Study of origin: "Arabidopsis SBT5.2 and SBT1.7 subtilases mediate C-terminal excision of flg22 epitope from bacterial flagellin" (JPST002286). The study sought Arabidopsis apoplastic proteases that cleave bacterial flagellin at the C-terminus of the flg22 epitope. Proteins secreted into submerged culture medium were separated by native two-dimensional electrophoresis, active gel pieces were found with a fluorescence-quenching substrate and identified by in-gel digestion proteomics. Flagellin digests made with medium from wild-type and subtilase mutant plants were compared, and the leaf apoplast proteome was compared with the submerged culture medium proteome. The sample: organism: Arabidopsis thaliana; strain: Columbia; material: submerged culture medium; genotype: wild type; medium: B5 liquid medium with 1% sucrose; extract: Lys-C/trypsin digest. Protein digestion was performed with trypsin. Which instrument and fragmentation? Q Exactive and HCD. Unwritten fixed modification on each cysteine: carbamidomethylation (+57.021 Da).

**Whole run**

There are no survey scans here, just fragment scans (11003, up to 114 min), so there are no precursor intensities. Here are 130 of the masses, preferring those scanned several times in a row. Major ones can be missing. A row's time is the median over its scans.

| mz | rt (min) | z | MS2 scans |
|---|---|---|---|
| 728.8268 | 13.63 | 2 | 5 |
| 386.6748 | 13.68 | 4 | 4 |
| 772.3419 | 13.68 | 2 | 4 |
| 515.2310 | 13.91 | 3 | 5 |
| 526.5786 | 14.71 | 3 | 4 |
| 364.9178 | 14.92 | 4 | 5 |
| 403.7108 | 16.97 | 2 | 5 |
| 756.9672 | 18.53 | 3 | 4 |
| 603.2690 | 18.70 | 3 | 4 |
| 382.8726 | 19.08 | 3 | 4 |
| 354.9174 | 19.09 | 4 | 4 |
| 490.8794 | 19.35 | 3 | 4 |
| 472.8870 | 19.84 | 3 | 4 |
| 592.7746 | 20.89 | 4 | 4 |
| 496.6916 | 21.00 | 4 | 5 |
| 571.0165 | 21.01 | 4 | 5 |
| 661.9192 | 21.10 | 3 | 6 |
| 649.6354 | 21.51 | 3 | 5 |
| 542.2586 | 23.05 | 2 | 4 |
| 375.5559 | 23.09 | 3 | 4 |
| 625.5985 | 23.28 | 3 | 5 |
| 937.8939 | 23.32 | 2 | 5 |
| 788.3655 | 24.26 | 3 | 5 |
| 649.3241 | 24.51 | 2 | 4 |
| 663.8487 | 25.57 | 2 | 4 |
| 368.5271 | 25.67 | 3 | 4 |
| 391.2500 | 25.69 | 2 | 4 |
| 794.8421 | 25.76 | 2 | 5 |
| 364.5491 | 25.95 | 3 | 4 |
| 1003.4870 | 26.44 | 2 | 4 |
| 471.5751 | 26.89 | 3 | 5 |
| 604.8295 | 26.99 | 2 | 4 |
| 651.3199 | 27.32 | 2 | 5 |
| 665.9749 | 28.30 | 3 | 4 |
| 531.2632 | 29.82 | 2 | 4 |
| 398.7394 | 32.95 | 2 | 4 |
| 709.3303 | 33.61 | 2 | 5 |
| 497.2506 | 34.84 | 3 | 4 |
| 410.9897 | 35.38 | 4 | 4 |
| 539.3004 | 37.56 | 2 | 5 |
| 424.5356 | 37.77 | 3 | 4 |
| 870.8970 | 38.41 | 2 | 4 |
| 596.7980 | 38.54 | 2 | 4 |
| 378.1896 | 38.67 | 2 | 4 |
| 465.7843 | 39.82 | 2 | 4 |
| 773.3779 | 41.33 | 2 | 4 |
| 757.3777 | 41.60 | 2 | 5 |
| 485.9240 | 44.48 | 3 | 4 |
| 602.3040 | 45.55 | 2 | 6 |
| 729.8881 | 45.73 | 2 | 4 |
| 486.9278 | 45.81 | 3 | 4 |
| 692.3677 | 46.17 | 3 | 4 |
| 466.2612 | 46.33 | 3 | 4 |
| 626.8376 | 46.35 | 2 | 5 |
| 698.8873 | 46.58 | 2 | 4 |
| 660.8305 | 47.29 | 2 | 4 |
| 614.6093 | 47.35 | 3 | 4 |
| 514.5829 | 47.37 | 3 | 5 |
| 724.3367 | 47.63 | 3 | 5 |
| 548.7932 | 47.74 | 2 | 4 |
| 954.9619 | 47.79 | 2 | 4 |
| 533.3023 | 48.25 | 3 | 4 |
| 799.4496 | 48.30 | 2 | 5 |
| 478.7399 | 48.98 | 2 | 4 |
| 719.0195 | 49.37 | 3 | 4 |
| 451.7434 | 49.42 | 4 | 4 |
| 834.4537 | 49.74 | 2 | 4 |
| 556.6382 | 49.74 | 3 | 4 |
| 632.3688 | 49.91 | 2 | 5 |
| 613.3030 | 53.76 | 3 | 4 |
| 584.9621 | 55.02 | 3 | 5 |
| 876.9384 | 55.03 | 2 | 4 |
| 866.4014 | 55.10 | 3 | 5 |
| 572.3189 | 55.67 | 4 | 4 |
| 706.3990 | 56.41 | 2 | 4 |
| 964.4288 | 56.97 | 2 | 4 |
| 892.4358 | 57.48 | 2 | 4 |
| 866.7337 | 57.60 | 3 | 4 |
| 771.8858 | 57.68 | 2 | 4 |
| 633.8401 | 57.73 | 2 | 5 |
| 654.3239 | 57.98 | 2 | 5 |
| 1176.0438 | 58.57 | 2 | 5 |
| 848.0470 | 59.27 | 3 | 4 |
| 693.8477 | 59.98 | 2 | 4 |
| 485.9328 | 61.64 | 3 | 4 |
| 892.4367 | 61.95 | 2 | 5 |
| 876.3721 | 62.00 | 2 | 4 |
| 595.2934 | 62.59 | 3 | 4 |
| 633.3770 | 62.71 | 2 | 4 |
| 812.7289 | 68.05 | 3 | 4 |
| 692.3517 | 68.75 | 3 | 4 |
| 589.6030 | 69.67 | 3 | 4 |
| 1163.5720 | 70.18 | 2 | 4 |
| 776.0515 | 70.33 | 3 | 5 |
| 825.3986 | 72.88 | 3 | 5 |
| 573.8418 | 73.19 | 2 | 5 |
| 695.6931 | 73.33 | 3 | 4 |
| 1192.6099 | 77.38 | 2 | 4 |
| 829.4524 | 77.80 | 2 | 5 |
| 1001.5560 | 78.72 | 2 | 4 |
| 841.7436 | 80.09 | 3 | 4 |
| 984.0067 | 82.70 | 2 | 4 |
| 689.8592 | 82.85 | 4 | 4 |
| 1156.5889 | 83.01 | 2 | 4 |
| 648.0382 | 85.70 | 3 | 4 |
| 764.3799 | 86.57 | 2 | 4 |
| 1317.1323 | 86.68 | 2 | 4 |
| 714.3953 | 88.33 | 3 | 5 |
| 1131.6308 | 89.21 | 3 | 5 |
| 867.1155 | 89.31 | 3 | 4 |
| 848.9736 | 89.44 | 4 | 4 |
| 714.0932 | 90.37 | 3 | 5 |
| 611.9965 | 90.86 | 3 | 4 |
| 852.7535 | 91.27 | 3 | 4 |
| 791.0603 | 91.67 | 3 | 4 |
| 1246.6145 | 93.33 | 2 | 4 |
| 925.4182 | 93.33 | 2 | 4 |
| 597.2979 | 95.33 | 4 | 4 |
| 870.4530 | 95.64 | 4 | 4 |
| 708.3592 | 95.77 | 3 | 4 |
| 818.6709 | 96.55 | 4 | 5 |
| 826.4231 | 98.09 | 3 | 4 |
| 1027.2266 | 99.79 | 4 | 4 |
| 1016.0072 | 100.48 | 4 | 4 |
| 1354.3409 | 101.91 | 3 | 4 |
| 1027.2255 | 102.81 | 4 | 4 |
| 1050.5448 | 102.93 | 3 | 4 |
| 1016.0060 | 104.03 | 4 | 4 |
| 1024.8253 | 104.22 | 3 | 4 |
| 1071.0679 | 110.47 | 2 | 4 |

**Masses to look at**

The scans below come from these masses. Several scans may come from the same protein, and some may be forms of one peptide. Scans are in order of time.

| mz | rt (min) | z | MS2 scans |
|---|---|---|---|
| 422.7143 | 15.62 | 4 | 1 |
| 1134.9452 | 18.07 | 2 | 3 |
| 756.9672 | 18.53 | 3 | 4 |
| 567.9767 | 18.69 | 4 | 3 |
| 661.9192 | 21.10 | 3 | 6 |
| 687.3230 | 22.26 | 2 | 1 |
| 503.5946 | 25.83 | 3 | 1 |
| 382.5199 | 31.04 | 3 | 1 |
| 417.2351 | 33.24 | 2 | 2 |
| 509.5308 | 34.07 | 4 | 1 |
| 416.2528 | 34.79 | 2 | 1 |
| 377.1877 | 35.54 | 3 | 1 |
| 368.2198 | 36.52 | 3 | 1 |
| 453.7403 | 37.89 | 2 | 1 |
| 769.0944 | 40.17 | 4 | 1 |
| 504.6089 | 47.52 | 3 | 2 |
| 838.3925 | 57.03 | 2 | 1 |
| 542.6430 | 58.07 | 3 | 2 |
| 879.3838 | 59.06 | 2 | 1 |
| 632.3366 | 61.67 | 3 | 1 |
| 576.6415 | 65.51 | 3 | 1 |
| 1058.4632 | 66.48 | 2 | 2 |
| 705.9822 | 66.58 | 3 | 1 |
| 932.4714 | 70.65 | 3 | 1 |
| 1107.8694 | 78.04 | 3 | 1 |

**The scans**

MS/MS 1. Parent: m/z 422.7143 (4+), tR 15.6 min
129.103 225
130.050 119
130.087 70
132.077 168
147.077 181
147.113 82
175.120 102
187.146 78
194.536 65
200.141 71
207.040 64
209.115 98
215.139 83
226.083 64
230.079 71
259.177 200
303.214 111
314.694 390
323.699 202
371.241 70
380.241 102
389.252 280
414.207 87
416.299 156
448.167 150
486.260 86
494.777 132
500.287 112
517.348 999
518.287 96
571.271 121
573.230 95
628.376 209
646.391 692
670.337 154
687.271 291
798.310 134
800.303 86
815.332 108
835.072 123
Suggested sequence: NQGREDDNIETIRK
Est. probability: 99%
Lower-ranked matches: none close
Labelled peaks: y1-H2O at 129.103, y1-NH3 at 130.087, y1 at 147.113, internal-TI-CO at 187.146, y3-NH3 2+ at 200.141, internal-TI at 215.139, b2-NH3 at 226.083, internal-DN at 230.079, y4 2+ at 259.177, y2 at 303.214, y5-H2O 2+ at 314.694, y5 2+ at 323.699, internal-TIR at 371.241, y6 2+ at 380.241, y3 at 416.299, y8-NH3 2+ at 486.260, y8 2+ at 494.777, internal-ETIR at 500.287, y4 at 517.348, y5-H2O at 628.376, y5 at 646.391, b7-NH3 at 798.310, b7 at 815.332

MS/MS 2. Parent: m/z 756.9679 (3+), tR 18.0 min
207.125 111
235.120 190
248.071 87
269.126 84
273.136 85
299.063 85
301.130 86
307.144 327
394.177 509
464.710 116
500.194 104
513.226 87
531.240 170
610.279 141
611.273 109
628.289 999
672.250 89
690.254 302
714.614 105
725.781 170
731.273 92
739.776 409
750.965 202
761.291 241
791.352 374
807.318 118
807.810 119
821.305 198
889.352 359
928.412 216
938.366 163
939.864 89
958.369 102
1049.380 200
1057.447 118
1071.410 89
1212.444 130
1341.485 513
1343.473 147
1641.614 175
Suggested sequence: ERDCEAQCYEHYPHSCK
Est. probability: 99%
Lower-ranked matches: none close
Labelled peaks: internal-PH-CO at 207.125, internal-PH at 235.120, internal-SC at 248.071, b2-NH3 at 269.126, internal-HY-CO at 273.136, internal-HY at 301.130, y2 at 307.144, y3 at 394.177, y7 2+ at 464.710, y4-H2O at 513.226, y4 at 531.240, y5-H2O at 610.279, y5 at 628.289, b5 at 690.254, b11 2+ at 739.776, parent-H2O 3+ at 750.965, b6 at 761.291, y6 at 791.352, b12 2+ at 821.305, b7 at 889.352, y7 at 928.412, b14 2+ at 938.366, b8 at 1049.380, y8 at 1057.447, b9 at 1212.444, b10 at 1341.485, b12 at 1641.614

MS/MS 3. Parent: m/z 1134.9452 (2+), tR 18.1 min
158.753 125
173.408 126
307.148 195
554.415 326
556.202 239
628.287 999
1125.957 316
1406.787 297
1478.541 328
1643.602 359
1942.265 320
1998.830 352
Suggested sequence: ERDCEAQCYEHYPHSCK
Est. probability: 60%
Lower-ranked matches: something unlisted (40%)
Labelled peaks: y2 at 307.148, y5 at 628.287, parent-H2O 2+ at 1125.957, b11 at 1478.541

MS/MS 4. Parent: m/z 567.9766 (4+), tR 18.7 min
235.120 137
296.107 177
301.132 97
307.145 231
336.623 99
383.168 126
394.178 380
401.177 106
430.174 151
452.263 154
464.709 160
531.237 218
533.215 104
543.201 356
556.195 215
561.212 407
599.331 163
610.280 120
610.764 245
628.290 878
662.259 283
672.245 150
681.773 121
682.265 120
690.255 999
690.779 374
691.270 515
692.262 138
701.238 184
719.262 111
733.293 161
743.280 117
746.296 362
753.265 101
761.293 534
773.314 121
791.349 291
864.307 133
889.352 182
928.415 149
Same neutral mass as scan 2, in a different charge state. Shared peaks include that scan's b7, y2, y3, y4, y5, y6, y7 and y7 2+.
Suggested sequence: ERDCEAQCYEHYPHSCK
Est. probability: 99%
Lower-ranked matches: none close
Labelled peaks: internal-PH at 235.120, internal-HY at 301.132, y2 at 307.145, b5-H2O 2+ at 336.623, b3-H2O at 383.168, y3 at 394.178, b3 at 401.177, internal-YEH at 430.174, y7 2+ at 464.709, y4 at 531.237, a4 at 533.215, b4-H2O at 543.201, b4 at 561.212, y5-H2O at 610.280, y9 2+ at 610.764, y5 at 628.290, a5 at 662.259, b5-H2O at 672.245, y10-H2O 2+ at 681.773, y10-NH3 2+ at 682.265, b5 at 690.255, y10 2+ at 690.779, a6 at 733.293, b6-H2O at 743.280, y11-NH3 2+ at 746.296, b6 at 761.293, y6 at 791.349, b7 at 889.352, y7 at 928.415

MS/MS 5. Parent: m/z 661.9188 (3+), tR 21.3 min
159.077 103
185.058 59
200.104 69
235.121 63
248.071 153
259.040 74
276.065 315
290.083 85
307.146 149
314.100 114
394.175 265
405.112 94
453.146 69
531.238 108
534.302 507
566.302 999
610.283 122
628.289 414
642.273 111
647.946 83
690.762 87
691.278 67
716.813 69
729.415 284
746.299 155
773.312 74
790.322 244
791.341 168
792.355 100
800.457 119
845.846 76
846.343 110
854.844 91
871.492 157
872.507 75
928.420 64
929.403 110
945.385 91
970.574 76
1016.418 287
Compared with scan 4, this peptide measures about 285.14 Da lighter. Recurring here: that scan's y2, y3, y4, y5, y6 and y7. Shifted by that mass: that scan's b4 to 276.065 (b2 here), b5 to 405.112 (b3 here).
Suggested sequence: DCEAQCYEHYPHSCK
Est. probability: 99%
Lower-ranked matches: none close
Labelled peaks: a2 at 248.071, b2 at 276.065, y2 at 307.146, y3 at 394.175, b3 at 405.112, internal-CYE at 453.146, y4 at 531.238, y5-H2O at 610.283, y5 at 628.289, y11-NH3 2+ at 746.299, y12 2+ at 790.322, y6 at 791.341, y13-H2O 2+ at 845.846, y13-NH3 2+ at 846.343, y13 2+ at 854.844, y7 at 928.420

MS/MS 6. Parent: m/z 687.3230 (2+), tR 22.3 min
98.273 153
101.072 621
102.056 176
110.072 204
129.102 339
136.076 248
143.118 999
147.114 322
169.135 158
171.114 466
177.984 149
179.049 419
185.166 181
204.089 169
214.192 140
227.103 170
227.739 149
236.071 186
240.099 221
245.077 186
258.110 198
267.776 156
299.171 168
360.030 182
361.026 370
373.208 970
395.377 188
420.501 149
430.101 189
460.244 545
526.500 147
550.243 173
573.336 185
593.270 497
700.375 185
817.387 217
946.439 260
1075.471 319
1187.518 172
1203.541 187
Suggested sequence: AVQEEDELSPEK
Est. probability: 99%
Lower-ranked matches: none close
Labelled peaks: imm. Q at 101.072, imm. E at 102.056, y1-H2O at 129.102, a2 at 143.118, y1 at 147.114, b2 at 171.114, internal-PE at 227.103, internal-QE-H2O at 240.099, internal-ED at 245.077, internal-QE at 258.110, b3 at 299.171, y3 at 373.208, y4 at 460.244, y5 at 573.336, y10-H2O 2+ at 593.270, y7 at 817.387, y8 at 946.439, y9 at 1075.471, y10 at 1203.541

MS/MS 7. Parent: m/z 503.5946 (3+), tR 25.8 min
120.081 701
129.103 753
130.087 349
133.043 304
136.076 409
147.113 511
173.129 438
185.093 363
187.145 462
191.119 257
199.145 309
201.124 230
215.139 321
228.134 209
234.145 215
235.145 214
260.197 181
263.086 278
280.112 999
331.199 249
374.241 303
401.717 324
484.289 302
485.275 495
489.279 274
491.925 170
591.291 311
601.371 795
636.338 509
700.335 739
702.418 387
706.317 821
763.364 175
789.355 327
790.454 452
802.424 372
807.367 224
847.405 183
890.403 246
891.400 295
Suggested sequence: AFRTDDTTVQNLK
Est. probability: 99%
Lower-ranked matches: none close
Labelled peaks: imm. F at 120.081, y1-H2O at 129.103, y1-NH3 at 130.087, y1 at 147.113, internal-TV-CO at 173.129, a2 at 191.119, internal-TV at 201.124, internal-VQ at 228.134, y2 at 260.197, y3 at 374.241, y4-H2O at 484.289, y4-NH3 at 485.275, b5 at 591.291, y5 at 601.371, y6 at 702.418, b6 at 706.317, b7-H2O at 789.355, b7 at 807.367, b8-H2O at 890.403

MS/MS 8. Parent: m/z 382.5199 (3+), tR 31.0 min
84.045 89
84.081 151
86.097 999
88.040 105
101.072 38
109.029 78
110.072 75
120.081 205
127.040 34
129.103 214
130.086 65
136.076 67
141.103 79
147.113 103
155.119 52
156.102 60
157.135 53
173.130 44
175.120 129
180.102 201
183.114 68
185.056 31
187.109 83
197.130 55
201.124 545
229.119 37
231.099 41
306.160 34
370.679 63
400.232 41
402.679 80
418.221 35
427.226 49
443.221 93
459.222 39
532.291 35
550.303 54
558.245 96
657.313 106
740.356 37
Suggested sequence: DIIM[+15.9949]VDHMR
Est. probability: 99%
Lower-ranked matches: none close
Labelled peaks: imm. L/I at 86.097, a1 at 88.040, imm. H at 110.072, y1 at 175.120, a2 at 201.124, b2 at 229.119, y2 at 306.160, y6-CH4SO 2+ at 370.679, y6 2+ at 402.679, y3 at 443.221, y7 2+ at 459.222, y4 at 558.245, y5 at 657.313, y6-CH4SO at 740.356

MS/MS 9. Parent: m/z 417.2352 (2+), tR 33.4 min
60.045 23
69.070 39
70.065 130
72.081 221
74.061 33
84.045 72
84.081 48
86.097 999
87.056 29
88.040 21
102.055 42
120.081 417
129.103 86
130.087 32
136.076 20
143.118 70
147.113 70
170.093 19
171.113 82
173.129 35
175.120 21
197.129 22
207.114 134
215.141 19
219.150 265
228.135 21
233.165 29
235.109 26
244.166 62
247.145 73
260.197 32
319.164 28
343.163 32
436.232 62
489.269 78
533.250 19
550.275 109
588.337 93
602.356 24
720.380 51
Suggested sequence: IGINGFGR
Est. probability: 98%
Lower-ranked matches: none close
Labelled peaks: imm. L/I at 86.097, imm. N at 87.056, imm. F at 120.081, a2 at 143.118, b2 at 171.113, y1 at 175.120, internal-IN at 228.135, y4 at 436.232, y5-NH3 at 533.250, y5 at 550.275, y7 at 720.380

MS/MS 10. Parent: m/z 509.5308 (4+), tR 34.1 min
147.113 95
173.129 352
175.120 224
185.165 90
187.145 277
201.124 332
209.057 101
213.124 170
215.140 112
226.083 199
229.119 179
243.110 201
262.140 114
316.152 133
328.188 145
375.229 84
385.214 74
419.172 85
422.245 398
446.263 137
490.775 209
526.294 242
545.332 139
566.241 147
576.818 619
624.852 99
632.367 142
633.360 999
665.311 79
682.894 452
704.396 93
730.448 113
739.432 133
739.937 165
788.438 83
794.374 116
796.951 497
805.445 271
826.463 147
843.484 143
Suggested sequence: NQTVDLVLTAHPTQSVRR
Est. probability: 99%
Lower-ranked matches: none close
Labelled peaks: internal-TV-CO at 173.129, y1 at 175.120, internal-LT-CO at 187.145, internal-TV at 201.124, internal-LT at 215.140, b2-NH3 at 226.083, internal-DL at 229.119, b2 at 243.110, internal-TVD at 316.152, internal-VDL at 328.188, y7 2+ at 422.245, y8 2+ at 490.775, y9 2+ at 526.294, y10 2+ at 576.818, y11-NH3 2+ at 624.852, y11 2+ at 633.360, y12 2+ at 682.894, y13 2+ at 739.432, y13 2+ isotope at 739.937, y14-NH3 2+ at 788.438, y14 2+ at 796.951, y7-NH3 at 826.463, y7 at 843.484

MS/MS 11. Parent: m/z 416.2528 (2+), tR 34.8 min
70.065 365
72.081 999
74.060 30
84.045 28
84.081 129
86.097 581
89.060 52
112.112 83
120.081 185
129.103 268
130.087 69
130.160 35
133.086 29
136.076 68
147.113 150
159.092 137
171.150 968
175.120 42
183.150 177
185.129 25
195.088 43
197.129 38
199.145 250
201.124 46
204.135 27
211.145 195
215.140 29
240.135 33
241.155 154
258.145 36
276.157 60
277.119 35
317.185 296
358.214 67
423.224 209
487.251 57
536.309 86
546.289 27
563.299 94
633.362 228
Suggested sequence: VVPLFEK
Est. probability: 99%
Lower-ranked matches: none close
Labelled peaks: imm. P at 70.065, imm. V at 72.081, imm. E-H2O at 84.045, imm. K-NH3 at 84.081, imm. L/I at 86.097, imm. F at 120.081, y1-H2O at 129.103, y1-NH3 at 130.087, y1 at 147.113, a2 at 171.150, internal-PL-CO at 183.150, internal-VP at 197.129, b2 at 199.145, internal-PL at 211.145, y2-H2O at 258.145, y2 at 276.157, internal-FE at 277.119, y5 2+ at 317.185, internal-PLF at 358.214, y3 at 423.224, y4 at 536.309, y5 at 633.362

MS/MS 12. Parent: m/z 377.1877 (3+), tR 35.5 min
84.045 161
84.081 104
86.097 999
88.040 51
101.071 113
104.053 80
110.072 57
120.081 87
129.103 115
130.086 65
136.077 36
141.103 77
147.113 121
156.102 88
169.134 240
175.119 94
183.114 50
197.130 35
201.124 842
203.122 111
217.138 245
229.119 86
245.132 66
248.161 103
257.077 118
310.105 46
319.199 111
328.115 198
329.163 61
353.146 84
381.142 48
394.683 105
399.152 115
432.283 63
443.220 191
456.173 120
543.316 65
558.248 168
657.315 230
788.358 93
Compared with scan 8, the neutral mass is about 16.00 Da lighter. Recurring here: that scan's b2, y1, y3, y4 and y5. Moved by the same mass, divided by the ion's charge: that scan's y6 2+ to 394.683.
Suggested sequence: DIIMVDHMR
Est. probability: 99%
Lower-ranked matches: none close
Labelled peaks: imm. L/I at 86.097, a1 at 88.040, imm. M at 104.053, imm. H at 110.072, y1 at 175.119, a2 at 201.124, internal-IM-CO at 217.138, b2 at 229.119, internal-IM at 245.132, y5 2+ at 329.163, y6 2+ at 394.683, y3 at 443.220, y4 at 558.248, y5 at 657.315, y6 at 788.358

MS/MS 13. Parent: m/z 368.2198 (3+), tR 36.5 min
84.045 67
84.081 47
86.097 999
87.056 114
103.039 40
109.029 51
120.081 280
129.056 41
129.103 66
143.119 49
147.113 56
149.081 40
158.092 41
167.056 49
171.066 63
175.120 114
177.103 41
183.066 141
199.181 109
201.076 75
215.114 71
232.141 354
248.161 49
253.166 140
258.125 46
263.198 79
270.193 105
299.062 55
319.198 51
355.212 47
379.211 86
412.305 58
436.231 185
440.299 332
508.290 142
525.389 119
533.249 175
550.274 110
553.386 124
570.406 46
Against scan 9, the neutral mass is about 269.18 Da heavier. Shared peaks include scan 9's y1, y4 and y5. Shifted by that mass: scan 9's b2 to 440.299 (b4 here).
Suggested sequence: IRIGINGFGR
Est. probability: 99%
Lower-ranked matches: none close
Labelled peaks: imm. L/I at 86.097, imm. N at 87.056, imm. F at 120.081, y1-NH3 at 158.092, y1 at 175.120, y2-NH3 at 215.114, y2 at 232.141, b2-NH3 at 253.166, b2 at 270.193, y3 at 379.211, a4 at 412.305, y4 at 436.231, b4 at 440.299, a5 at 525.389, y5-NH3 at 533.249, y5 at 550.274, b5 at 553.386

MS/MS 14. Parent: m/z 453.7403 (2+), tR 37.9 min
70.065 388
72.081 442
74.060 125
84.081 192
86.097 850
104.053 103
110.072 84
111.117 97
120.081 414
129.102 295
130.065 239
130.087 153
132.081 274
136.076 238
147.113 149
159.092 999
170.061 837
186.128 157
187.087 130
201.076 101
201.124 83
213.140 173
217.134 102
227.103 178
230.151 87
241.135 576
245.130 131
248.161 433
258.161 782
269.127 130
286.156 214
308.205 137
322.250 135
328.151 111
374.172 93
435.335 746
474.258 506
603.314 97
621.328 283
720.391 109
Suggested sequence: WVFPETK
Est. probability: 99%
Lower-ranked matches: none close
Labelled peaks: imm. P at 70.065, imm. V at 72.081, imm. T at 74.060, imm. K-NH3 at 84.081, imm. F at 120.081, y1-H2O at 129.102, y1-NH3 at 130.087, y1 at 147.113, imm. W at 159.092, internal-FP-CO at 217.134, internal-PE at 227.103, y2-H2O at 230.151, internal-FP at 245.130, y2 at 248.161, a2 at 258.161, b2 at 286.156, internal-PET at 328.151, internal-FPE at 374.172, y4 at 474.258, y5-H2O at 603.314, y5 at 621.328, y6 at 720.391

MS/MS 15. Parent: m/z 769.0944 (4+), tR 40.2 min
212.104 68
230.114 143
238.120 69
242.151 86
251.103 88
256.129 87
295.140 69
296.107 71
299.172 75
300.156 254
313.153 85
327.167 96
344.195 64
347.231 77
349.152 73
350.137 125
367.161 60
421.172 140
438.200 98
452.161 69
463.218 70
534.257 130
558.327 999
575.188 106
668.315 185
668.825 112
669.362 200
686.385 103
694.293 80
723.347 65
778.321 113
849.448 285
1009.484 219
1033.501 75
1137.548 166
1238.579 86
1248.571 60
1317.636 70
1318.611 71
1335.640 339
Suggested sequence: AIDYACGNGADCTQIQPTGACYQPNTVK
Est. probability: 90%
Lower-ranked matches: none close
Labelled peaks: internal-PN at 212.104, internal-TQ at 230.114, internal-PTG-H2O at 238.120, internal-QI at 242.151, internal-PTG at 256.129, internal-PNT-H2O at 295.140, b3 at 300.156, internal-PNT at 313.153, internal-QPT at 327.167, y3 at 347.231, internal-DYA at 350.137, internal-CYQ at 452.161, b4 at 463.218, b5 at 534.257, y5 at 558.327, y6-NH3 at 669.362, y6 at 686.385, b6 at 694.293, y13-H2O 2+ at 723.347, y7 at 849.448, y8 at 1009.484, y10 at 1137.548, y11 at 1238.579, y12-H2O at 1317.636, y12-NH3 at 1318.611, y12 at 1335.640

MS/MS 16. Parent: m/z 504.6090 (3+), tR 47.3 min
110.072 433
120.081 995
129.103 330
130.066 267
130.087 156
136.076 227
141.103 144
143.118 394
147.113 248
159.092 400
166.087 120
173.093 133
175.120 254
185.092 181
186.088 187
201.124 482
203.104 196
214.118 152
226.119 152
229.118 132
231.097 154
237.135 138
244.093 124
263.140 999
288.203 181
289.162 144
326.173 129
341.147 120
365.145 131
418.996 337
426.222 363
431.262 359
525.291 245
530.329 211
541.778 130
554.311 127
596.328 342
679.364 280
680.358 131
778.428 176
Suggested sequence: GLVHFQWNVGQVK
Est. probability: 90%
Lower-ranked matches: none close
Labelled peaks: imm. H at 110.072, imm. F at 120.081, y1-H2O at 129.103, y1-NH3 at 130.087, a2 at 143.118, y1 at 147.113, imm. W at 159.092, b7-NH3 2+ at 426.222, y4 at 431.262, y5 at 530.329, b5 at 554.311

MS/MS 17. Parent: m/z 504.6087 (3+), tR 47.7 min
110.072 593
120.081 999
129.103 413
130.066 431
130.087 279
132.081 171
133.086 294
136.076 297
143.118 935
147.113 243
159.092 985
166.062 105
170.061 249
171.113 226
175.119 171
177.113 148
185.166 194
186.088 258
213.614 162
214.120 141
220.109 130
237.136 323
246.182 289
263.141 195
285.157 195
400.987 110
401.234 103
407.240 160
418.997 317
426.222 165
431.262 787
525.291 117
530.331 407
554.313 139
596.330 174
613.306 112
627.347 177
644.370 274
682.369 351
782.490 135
Same precursor as scan 16 and at about the same time. Recurring here: scan 16's b5, y1, y4 and y5.
Suggested sequence: GLVHFQWNVGQVK
Est. probability: 99%
Lower-ranked matches: none close
Labelled peaks: imm. H at 110.072, imm. F at 120.081, y1-H2O at 129.103, y1-NH3 at 130.087, a2 at 143.118, y1 at 147.113, imm. W at 159.092, b2 at 171.113, internal-GQ at 186.088, internal-NV at 214.120, internal-VH at 237.136, y2 at 246.182, internal-VGQ at 285.157, b4 at 407.240, y4 at 431.262, y5 at 530.331, b5 at 554.313, y10-NH3 2+ at 613.306, y6-NH3 at 627.347, y6 at 644.370, b6 at 682.369

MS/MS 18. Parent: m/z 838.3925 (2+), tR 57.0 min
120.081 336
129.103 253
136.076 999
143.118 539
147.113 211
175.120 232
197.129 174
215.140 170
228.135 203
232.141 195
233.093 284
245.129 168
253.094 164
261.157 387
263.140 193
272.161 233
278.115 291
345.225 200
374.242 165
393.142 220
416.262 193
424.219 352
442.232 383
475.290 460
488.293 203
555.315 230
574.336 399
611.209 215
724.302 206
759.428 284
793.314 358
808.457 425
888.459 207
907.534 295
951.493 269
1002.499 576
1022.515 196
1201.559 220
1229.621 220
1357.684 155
Suggested sequence: VPFMTNYEDQYLR
Est. probability: 90%
Lower-ranked matches: none close
Labelled peaks: imm. F at 120.081, imm. Y at 136.076, y1 at 175.120, b2 at 197.129, y9 at 1201.559

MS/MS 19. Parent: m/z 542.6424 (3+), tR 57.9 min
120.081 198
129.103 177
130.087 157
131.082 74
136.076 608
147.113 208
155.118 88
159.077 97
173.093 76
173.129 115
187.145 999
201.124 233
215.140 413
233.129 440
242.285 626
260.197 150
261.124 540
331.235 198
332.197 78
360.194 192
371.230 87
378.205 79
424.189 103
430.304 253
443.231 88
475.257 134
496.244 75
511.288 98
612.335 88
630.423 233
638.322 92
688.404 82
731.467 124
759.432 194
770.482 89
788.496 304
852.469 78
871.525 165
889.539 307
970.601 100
Suggested sequence: TLYPYVTGTSIVAIK
Est. probability: 99%
Lower-ranked matches: none close
Labelled peaks: y1-H2O at 129.103, y1-NH3 at 130.087, internal-TG-CO at 131.082, imm. Y at 136.076, y1 at 147.113, internal-TG at 159.077, internal-VT-CO at 173.129, a2 at 187.145, internal-VT at 201.124, b2 at 215.140, internal-YP-CO at 233.129, y2 at 260.197, internal-YP at 261.124, y3 at 331.235, b3-H2O at 360.194, internal-SIVA at 371.230, b3 at 378.205, internal-YPY at 424.189, y4 at 430.304, b4 at 475.257, y6 at 630.423, b5 at 638.322, y7 at 731.467, y8-H2O at 770.482, y8 at 788.496, y9-H2O at 871.525, y9 at 889.539, y10-H2O at 970.601

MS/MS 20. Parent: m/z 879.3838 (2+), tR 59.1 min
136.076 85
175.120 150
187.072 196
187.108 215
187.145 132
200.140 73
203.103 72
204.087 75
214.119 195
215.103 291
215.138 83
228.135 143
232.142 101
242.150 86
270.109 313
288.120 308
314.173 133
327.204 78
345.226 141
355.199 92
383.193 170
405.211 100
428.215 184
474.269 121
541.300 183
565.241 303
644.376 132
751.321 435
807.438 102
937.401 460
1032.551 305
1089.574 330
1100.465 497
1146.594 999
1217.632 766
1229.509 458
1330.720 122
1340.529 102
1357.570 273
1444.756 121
Suggested sequence: GETLQEYWWCTER
Est. probability: 99%
Lower-ranked matches: none close
Labelled peaks: imm. Y at 136.076, y1 at 175.120, b2 at 187.072, internal-TL-CO at 187.145, internal-TL at 215.138, internal-LQ at 242.150, b3-H2O at 270.109, b3 at 288.120, b4-H2O at 383.193, y3 at 405.211, y4 at 565.241, y5 at 751.321, y6 at 937.401, y7 at 1100.465, y8 at 1229.509, y9-NH3 at 1340.529, y9 at 1357.570
Likely interfering peptide: DVVNLAGGPQYAVELGR (2+, m/z 879.46): b2 at 215.103, y2 at 232.142, b3 at 314.173, y3 at 345.226, b4 at 428.215, y4 at 474.269, b5 at 541.300, y6 at 644.376, y7 at 807.438, y9 at 1032.551, y10 at 1089.574, y11 at 1146.594, y12 at 1217.632, y13 at 1330.720, y14 at 1444.756

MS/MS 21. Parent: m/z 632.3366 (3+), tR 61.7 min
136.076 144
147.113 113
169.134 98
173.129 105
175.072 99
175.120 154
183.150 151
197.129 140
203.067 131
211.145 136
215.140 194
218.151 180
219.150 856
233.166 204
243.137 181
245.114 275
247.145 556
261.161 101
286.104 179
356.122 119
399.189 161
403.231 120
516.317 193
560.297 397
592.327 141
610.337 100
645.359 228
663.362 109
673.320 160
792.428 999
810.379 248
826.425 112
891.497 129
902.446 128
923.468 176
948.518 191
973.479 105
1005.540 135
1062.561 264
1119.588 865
Suggested sequence: VFLESSLPVIHYYEAK
Est. probability: 90%
Lower-ranked matches: none close
Labelled peaks: imm. Y at 136.076, y1 at 147.113, internal-PV-CO at 169.134, internal-SS at 175.072, internal-LP-CO at 183.150, internal-PV at 197.129, internal-LP at 211.145, internal-LE-CO at 215.140, y2 at 218.151, a2 at 219.150, internal-FL-CO at 233.166, internal-LE at 243.137, b2 at 247.145, internal-FL at 261.161, y9 2+ at 560.297, internal-PVIHY at 610.337, y5 at 673.320, y6 at 810.379, y7 at 923.468, y9 at 1119.588
Likely interfering peptide: SDGGGVFEILDR (2+, m/z 632.81): y1 at 175.120, b2 at 203.067, y3 at 403.231, y4 at 516.317, y5 at 645.359, y6 at 792.428, y7 at 891.497, y8 at 948.518, y9 at 1005.540, y10 at 1062.561

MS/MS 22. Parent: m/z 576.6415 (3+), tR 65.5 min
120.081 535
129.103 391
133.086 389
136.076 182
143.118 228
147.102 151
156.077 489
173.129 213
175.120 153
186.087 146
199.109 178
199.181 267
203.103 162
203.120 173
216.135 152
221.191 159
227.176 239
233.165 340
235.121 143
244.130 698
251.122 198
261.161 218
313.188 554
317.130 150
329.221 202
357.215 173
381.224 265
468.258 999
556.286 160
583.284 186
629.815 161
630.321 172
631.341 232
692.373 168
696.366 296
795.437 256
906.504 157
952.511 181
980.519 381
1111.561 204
Suggested sequence: SGVILFMGQVLDPSKH
Est. probability: 99%
Lower-ranked matches: none close
Labelled peaks: imm. F at 120.081, y1 at 156.077, internal-GQ at 186.087, internal-IL-CO at 199.181, a3 at 216.135, internal-IL at 227.176, internal-LF-CO at 233.165, b3 at 244.130, internal-LF at 261.161, internal-PSK at 313.188, internal-MGQ at 317.130, a4 at 329.221, b4 at 357.215, y4 at 468.258, y10 2+ at 556.286, y5 at 583.284, y11 2+ at 629.815, y11 2+ isotope at 630.321, y6 at 696.366, y7 at 795.437, y9 at 980.519, y10 at 1111.561

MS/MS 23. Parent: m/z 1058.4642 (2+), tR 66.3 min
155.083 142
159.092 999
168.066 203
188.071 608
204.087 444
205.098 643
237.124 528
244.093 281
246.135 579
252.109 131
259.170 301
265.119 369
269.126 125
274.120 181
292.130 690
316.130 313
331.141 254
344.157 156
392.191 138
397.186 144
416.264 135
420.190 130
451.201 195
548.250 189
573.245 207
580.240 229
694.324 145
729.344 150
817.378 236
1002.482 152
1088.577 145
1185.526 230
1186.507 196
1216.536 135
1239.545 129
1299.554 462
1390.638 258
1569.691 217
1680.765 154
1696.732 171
Suggested sequence: TYWEFSSFHNPTAGAAGSW
Est. probability: 90%
Lower-ranked matches: none close
Labelled peaks: imm. W at 159.092, y1 at 205.098, a2 at 237.124, internal-HN at 252.109, b2 at 265.119, y2-H2O at 274.120, y2 at 292.130, internal-WE at 316.130, y3-H2O at 331.141, y4 at 420.190, b3 at 451.201, y6 at 548.250, b4 at 580.240, y9 at 817.378, b10 at 1299.554, b15 at 1696.732

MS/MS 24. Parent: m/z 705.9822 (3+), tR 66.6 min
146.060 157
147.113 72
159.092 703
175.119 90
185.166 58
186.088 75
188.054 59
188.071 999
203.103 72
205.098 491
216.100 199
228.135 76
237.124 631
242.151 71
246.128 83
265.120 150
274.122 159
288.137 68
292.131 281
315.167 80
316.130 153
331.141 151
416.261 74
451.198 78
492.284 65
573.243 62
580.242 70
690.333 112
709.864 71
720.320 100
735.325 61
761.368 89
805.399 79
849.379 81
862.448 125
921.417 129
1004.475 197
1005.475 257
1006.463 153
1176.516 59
Same neutral mass as scan 23, in a different charge state and at about the same time. Shared peaks include scan 23's b2, b3, b4, y1 and y2.
Suggested sequence: TYWEFSSFHNPTAGAAGSW
Est. probability: 90%
Lower-ranked matches: none close
Labelled peaks: imm. W at 159.092, y1 at 205.098, internal-AGS at 216.100, a2 at 237.124, b2 at 265.120, y2-H2O at 274.122, internal-WE-CO at 288.137, y2 at 292.131, internal-WE at 316.130, y3-H2O at 331.141, b3 at 451.198, b4 at 580.242

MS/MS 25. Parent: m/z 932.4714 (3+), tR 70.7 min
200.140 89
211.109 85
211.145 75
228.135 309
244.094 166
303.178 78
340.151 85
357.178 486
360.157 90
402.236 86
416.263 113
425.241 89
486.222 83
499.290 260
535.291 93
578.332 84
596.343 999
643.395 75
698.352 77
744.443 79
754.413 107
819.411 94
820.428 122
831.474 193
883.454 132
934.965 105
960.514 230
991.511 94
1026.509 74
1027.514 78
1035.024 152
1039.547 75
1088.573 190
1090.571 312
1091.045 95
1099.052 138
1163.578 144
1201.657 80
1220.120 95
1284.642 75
Suggested sequence: INELEQSINDLRAEMGVEGTPPPASK
Est. probability: 99%
Lower-ranked matches: none close
Labelled peaks: a2 at 200.140, b2-NH3 at 211.109, b2 at 228.135, internal-NE at 244.094, b3-NH3 at 340.151, b3 at 357.178, y4 at 402.236, internal-NELE at 486.222, y5 at 499.290, y6-H2O at 578.332, y6 at 596.343, y8 at 754.413, y16 2+ at 820.428, y9 at 883.454, y18 2+ at 934.965, y19 2+ at 991.511, y20-NH3 2+ at 1026.509, y20 2+ at 1035.024, y11 at 1039.547, y21 2+ at 1099.052, y22 2+ at 1163.578, y23 2+ at 1220.120, y24 2+ at 1284.642

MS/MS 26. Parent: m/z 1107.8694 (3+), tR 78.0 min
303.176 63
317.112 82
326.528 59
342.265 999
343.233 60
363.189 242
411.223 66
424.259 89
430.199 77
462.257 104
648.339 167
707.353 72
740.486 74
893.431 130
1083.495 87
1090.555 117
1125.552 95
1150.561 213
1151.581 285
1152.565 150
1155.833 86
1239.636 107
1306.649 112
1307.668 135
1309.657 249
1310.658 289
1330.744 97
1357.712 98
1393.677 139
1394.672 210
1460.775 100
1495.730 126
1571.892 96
Suggested sequence: unassigned
Several fragments fit a peptide of similar m/z: LIHSGGPYGENLAWGSGDLSGVSAVNMWVSEK (3+, m/z 1106.53): y3 at 363.189, y4 at 462.257, y5 at 648.339, y10 at 1150.561, y12 at 1306.649, b13 at 1309.657, y13 at 1393.677, b14 at 1495.730

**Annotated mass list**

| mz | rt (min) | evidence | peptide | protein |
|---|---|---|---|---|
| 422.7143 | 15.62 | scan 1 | NQGREDDNIETIRK | UMK3 |
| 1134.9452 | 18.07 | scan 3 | ERDCEAQCYEHYPHSCK (uncertain) | At3g05730, if the peptide is right |
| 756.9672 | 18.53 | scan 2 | ERDCEAQCYEHYPHSCK | At3g05730 |
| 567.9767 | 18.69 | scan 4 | ERDCEAQCYEHYPHSCK | At3g05730 |
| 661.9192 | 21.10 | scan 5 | DCEAQCYEHYPHSCK | At3g05730 |
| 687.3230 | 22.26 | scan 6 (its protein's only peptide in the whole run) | AVQEEDELSPEK | RPN11 (rests on one peptide) |
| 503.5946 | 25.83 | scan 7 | AFRTDDTTVQNLK | GLP1 |
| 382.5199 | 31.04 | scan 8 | DIIM[+15.9949]VDHMR | SAHH1 (or a close relative) |
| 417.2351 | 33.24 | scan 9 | IGINGFGR | GAPC2 (or a close relative) |
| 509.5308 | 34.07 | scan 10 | NQTVDLVLTAHPTQSVRR | PPC2 (or a close relative) |
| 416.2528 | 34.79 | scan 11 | VVPLFEK | PPC2 (or a close relative) |
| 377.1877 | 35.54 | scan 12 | DIIMVDHMR | SAHH1 (or a close relative) |
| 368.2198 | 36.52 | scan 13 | IRIGINGFGR | GAPC2 (or a close relative) |
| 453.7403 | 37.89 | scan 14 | WVFPETK | SAHH1 |
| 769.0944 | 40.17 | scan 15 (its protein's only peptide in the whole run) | AIDYACGNGADCTQIQPTGACYQPNTVK | PDCB4 (rests on one peptide) |
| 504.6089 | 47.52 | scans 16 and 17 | GLVHFQWNVGQVK | GLP1 |
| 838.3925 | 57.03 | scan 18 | VPFMTNYEDQYLR | At2g25240 |
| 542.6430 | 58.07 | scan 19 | TLYPYVTGTSIVAIK | PBG1 |
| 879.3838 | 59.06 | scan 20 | GETLQEYWWCTER | SAHH1 (or a close relative) |
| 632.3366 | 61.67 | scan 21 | VFLESSLPVIHYYEAK | UMK3 |
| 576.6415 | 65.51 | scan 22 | SGVILFMGQVLDPSKH | At2g25240 |
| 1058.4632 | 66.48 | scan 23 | TYWEFSSFHNPTAGAAGSW | PBG1 |
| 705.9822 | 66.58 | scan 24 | TYWEFSSFHNPTAGAAGSW | PBG1 |
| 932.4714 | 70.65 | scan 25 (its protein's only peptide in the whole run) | INELEQSINDLRAEMGVEGTPPPASK | HSBP (rests on one peptide) |
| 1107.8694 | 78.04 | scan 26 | unlabelled | - |

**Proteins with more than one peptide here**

- Scans 1 and 21: 2 peptides of UMP-CMP kinase 3 (UMK3, O04905, Arabidopsis thaliana). These scans cover residues 138-151 and 155-170 of its 202 residues.
- Scans 2, 4 and 5: 2 peptides of Defensin-like protein 205 (At3g05730, Q9M9M3, Arabidopsis thaliana). These scans cover residues 46-62 of its 86 residues. Scan 3 may belong here too.
- Scans 7, 16 and 17: 2 peptides of Germin-like protein subfamily T member 1 (GLP1, P92995, Arabidopsis thaliana). These scans cover residues 155-167 and 203-215 of its 220 residues.
- Scans 8, 12, 14 and 20: 3 peptides of Adenosylhomocysteinase 1 (SAHH1, O23255, Arabidopsis thaliana). These scans cover residues 111-123, 329-337 and 378-384 of its 485 residues. 2 of the peptides could also come from a close relative.
- Scans 9 and 13: 2 peptides of Glyceraldehyde-3-phosphate dehydrogenase GAPC2, cytosolic (GAPC2, Q9FX54, Arabidopsis thaliana). These scans cover residues 6-15 of its 338 residues. Each could also come from a close relative.
- Scans 10 and 11: 2 peptides of Phosphoenolpyruvate carboxylase 2 (PPC2, Q5GM68, Arabidopsis thaliana). These scans cover residues 162-179 and 554-560 of its 963 residues. Each could also come from a close relative.
- Scans 18 and 22: 2 peptides of Serpin-Z10 (At2g25240, Q9SIR9, Arabidopsis thaliana). These scans cover residues 199-211 and 370-385 of its 385 residues.
- Scans 19, 23 and 24: 2 peptides of Proteasome subunit beta type-4 (PBG1, Q7DLR9, Arabidopsis thaliana). These scans cover residues 24-38 and 228-246 of its 246 residues.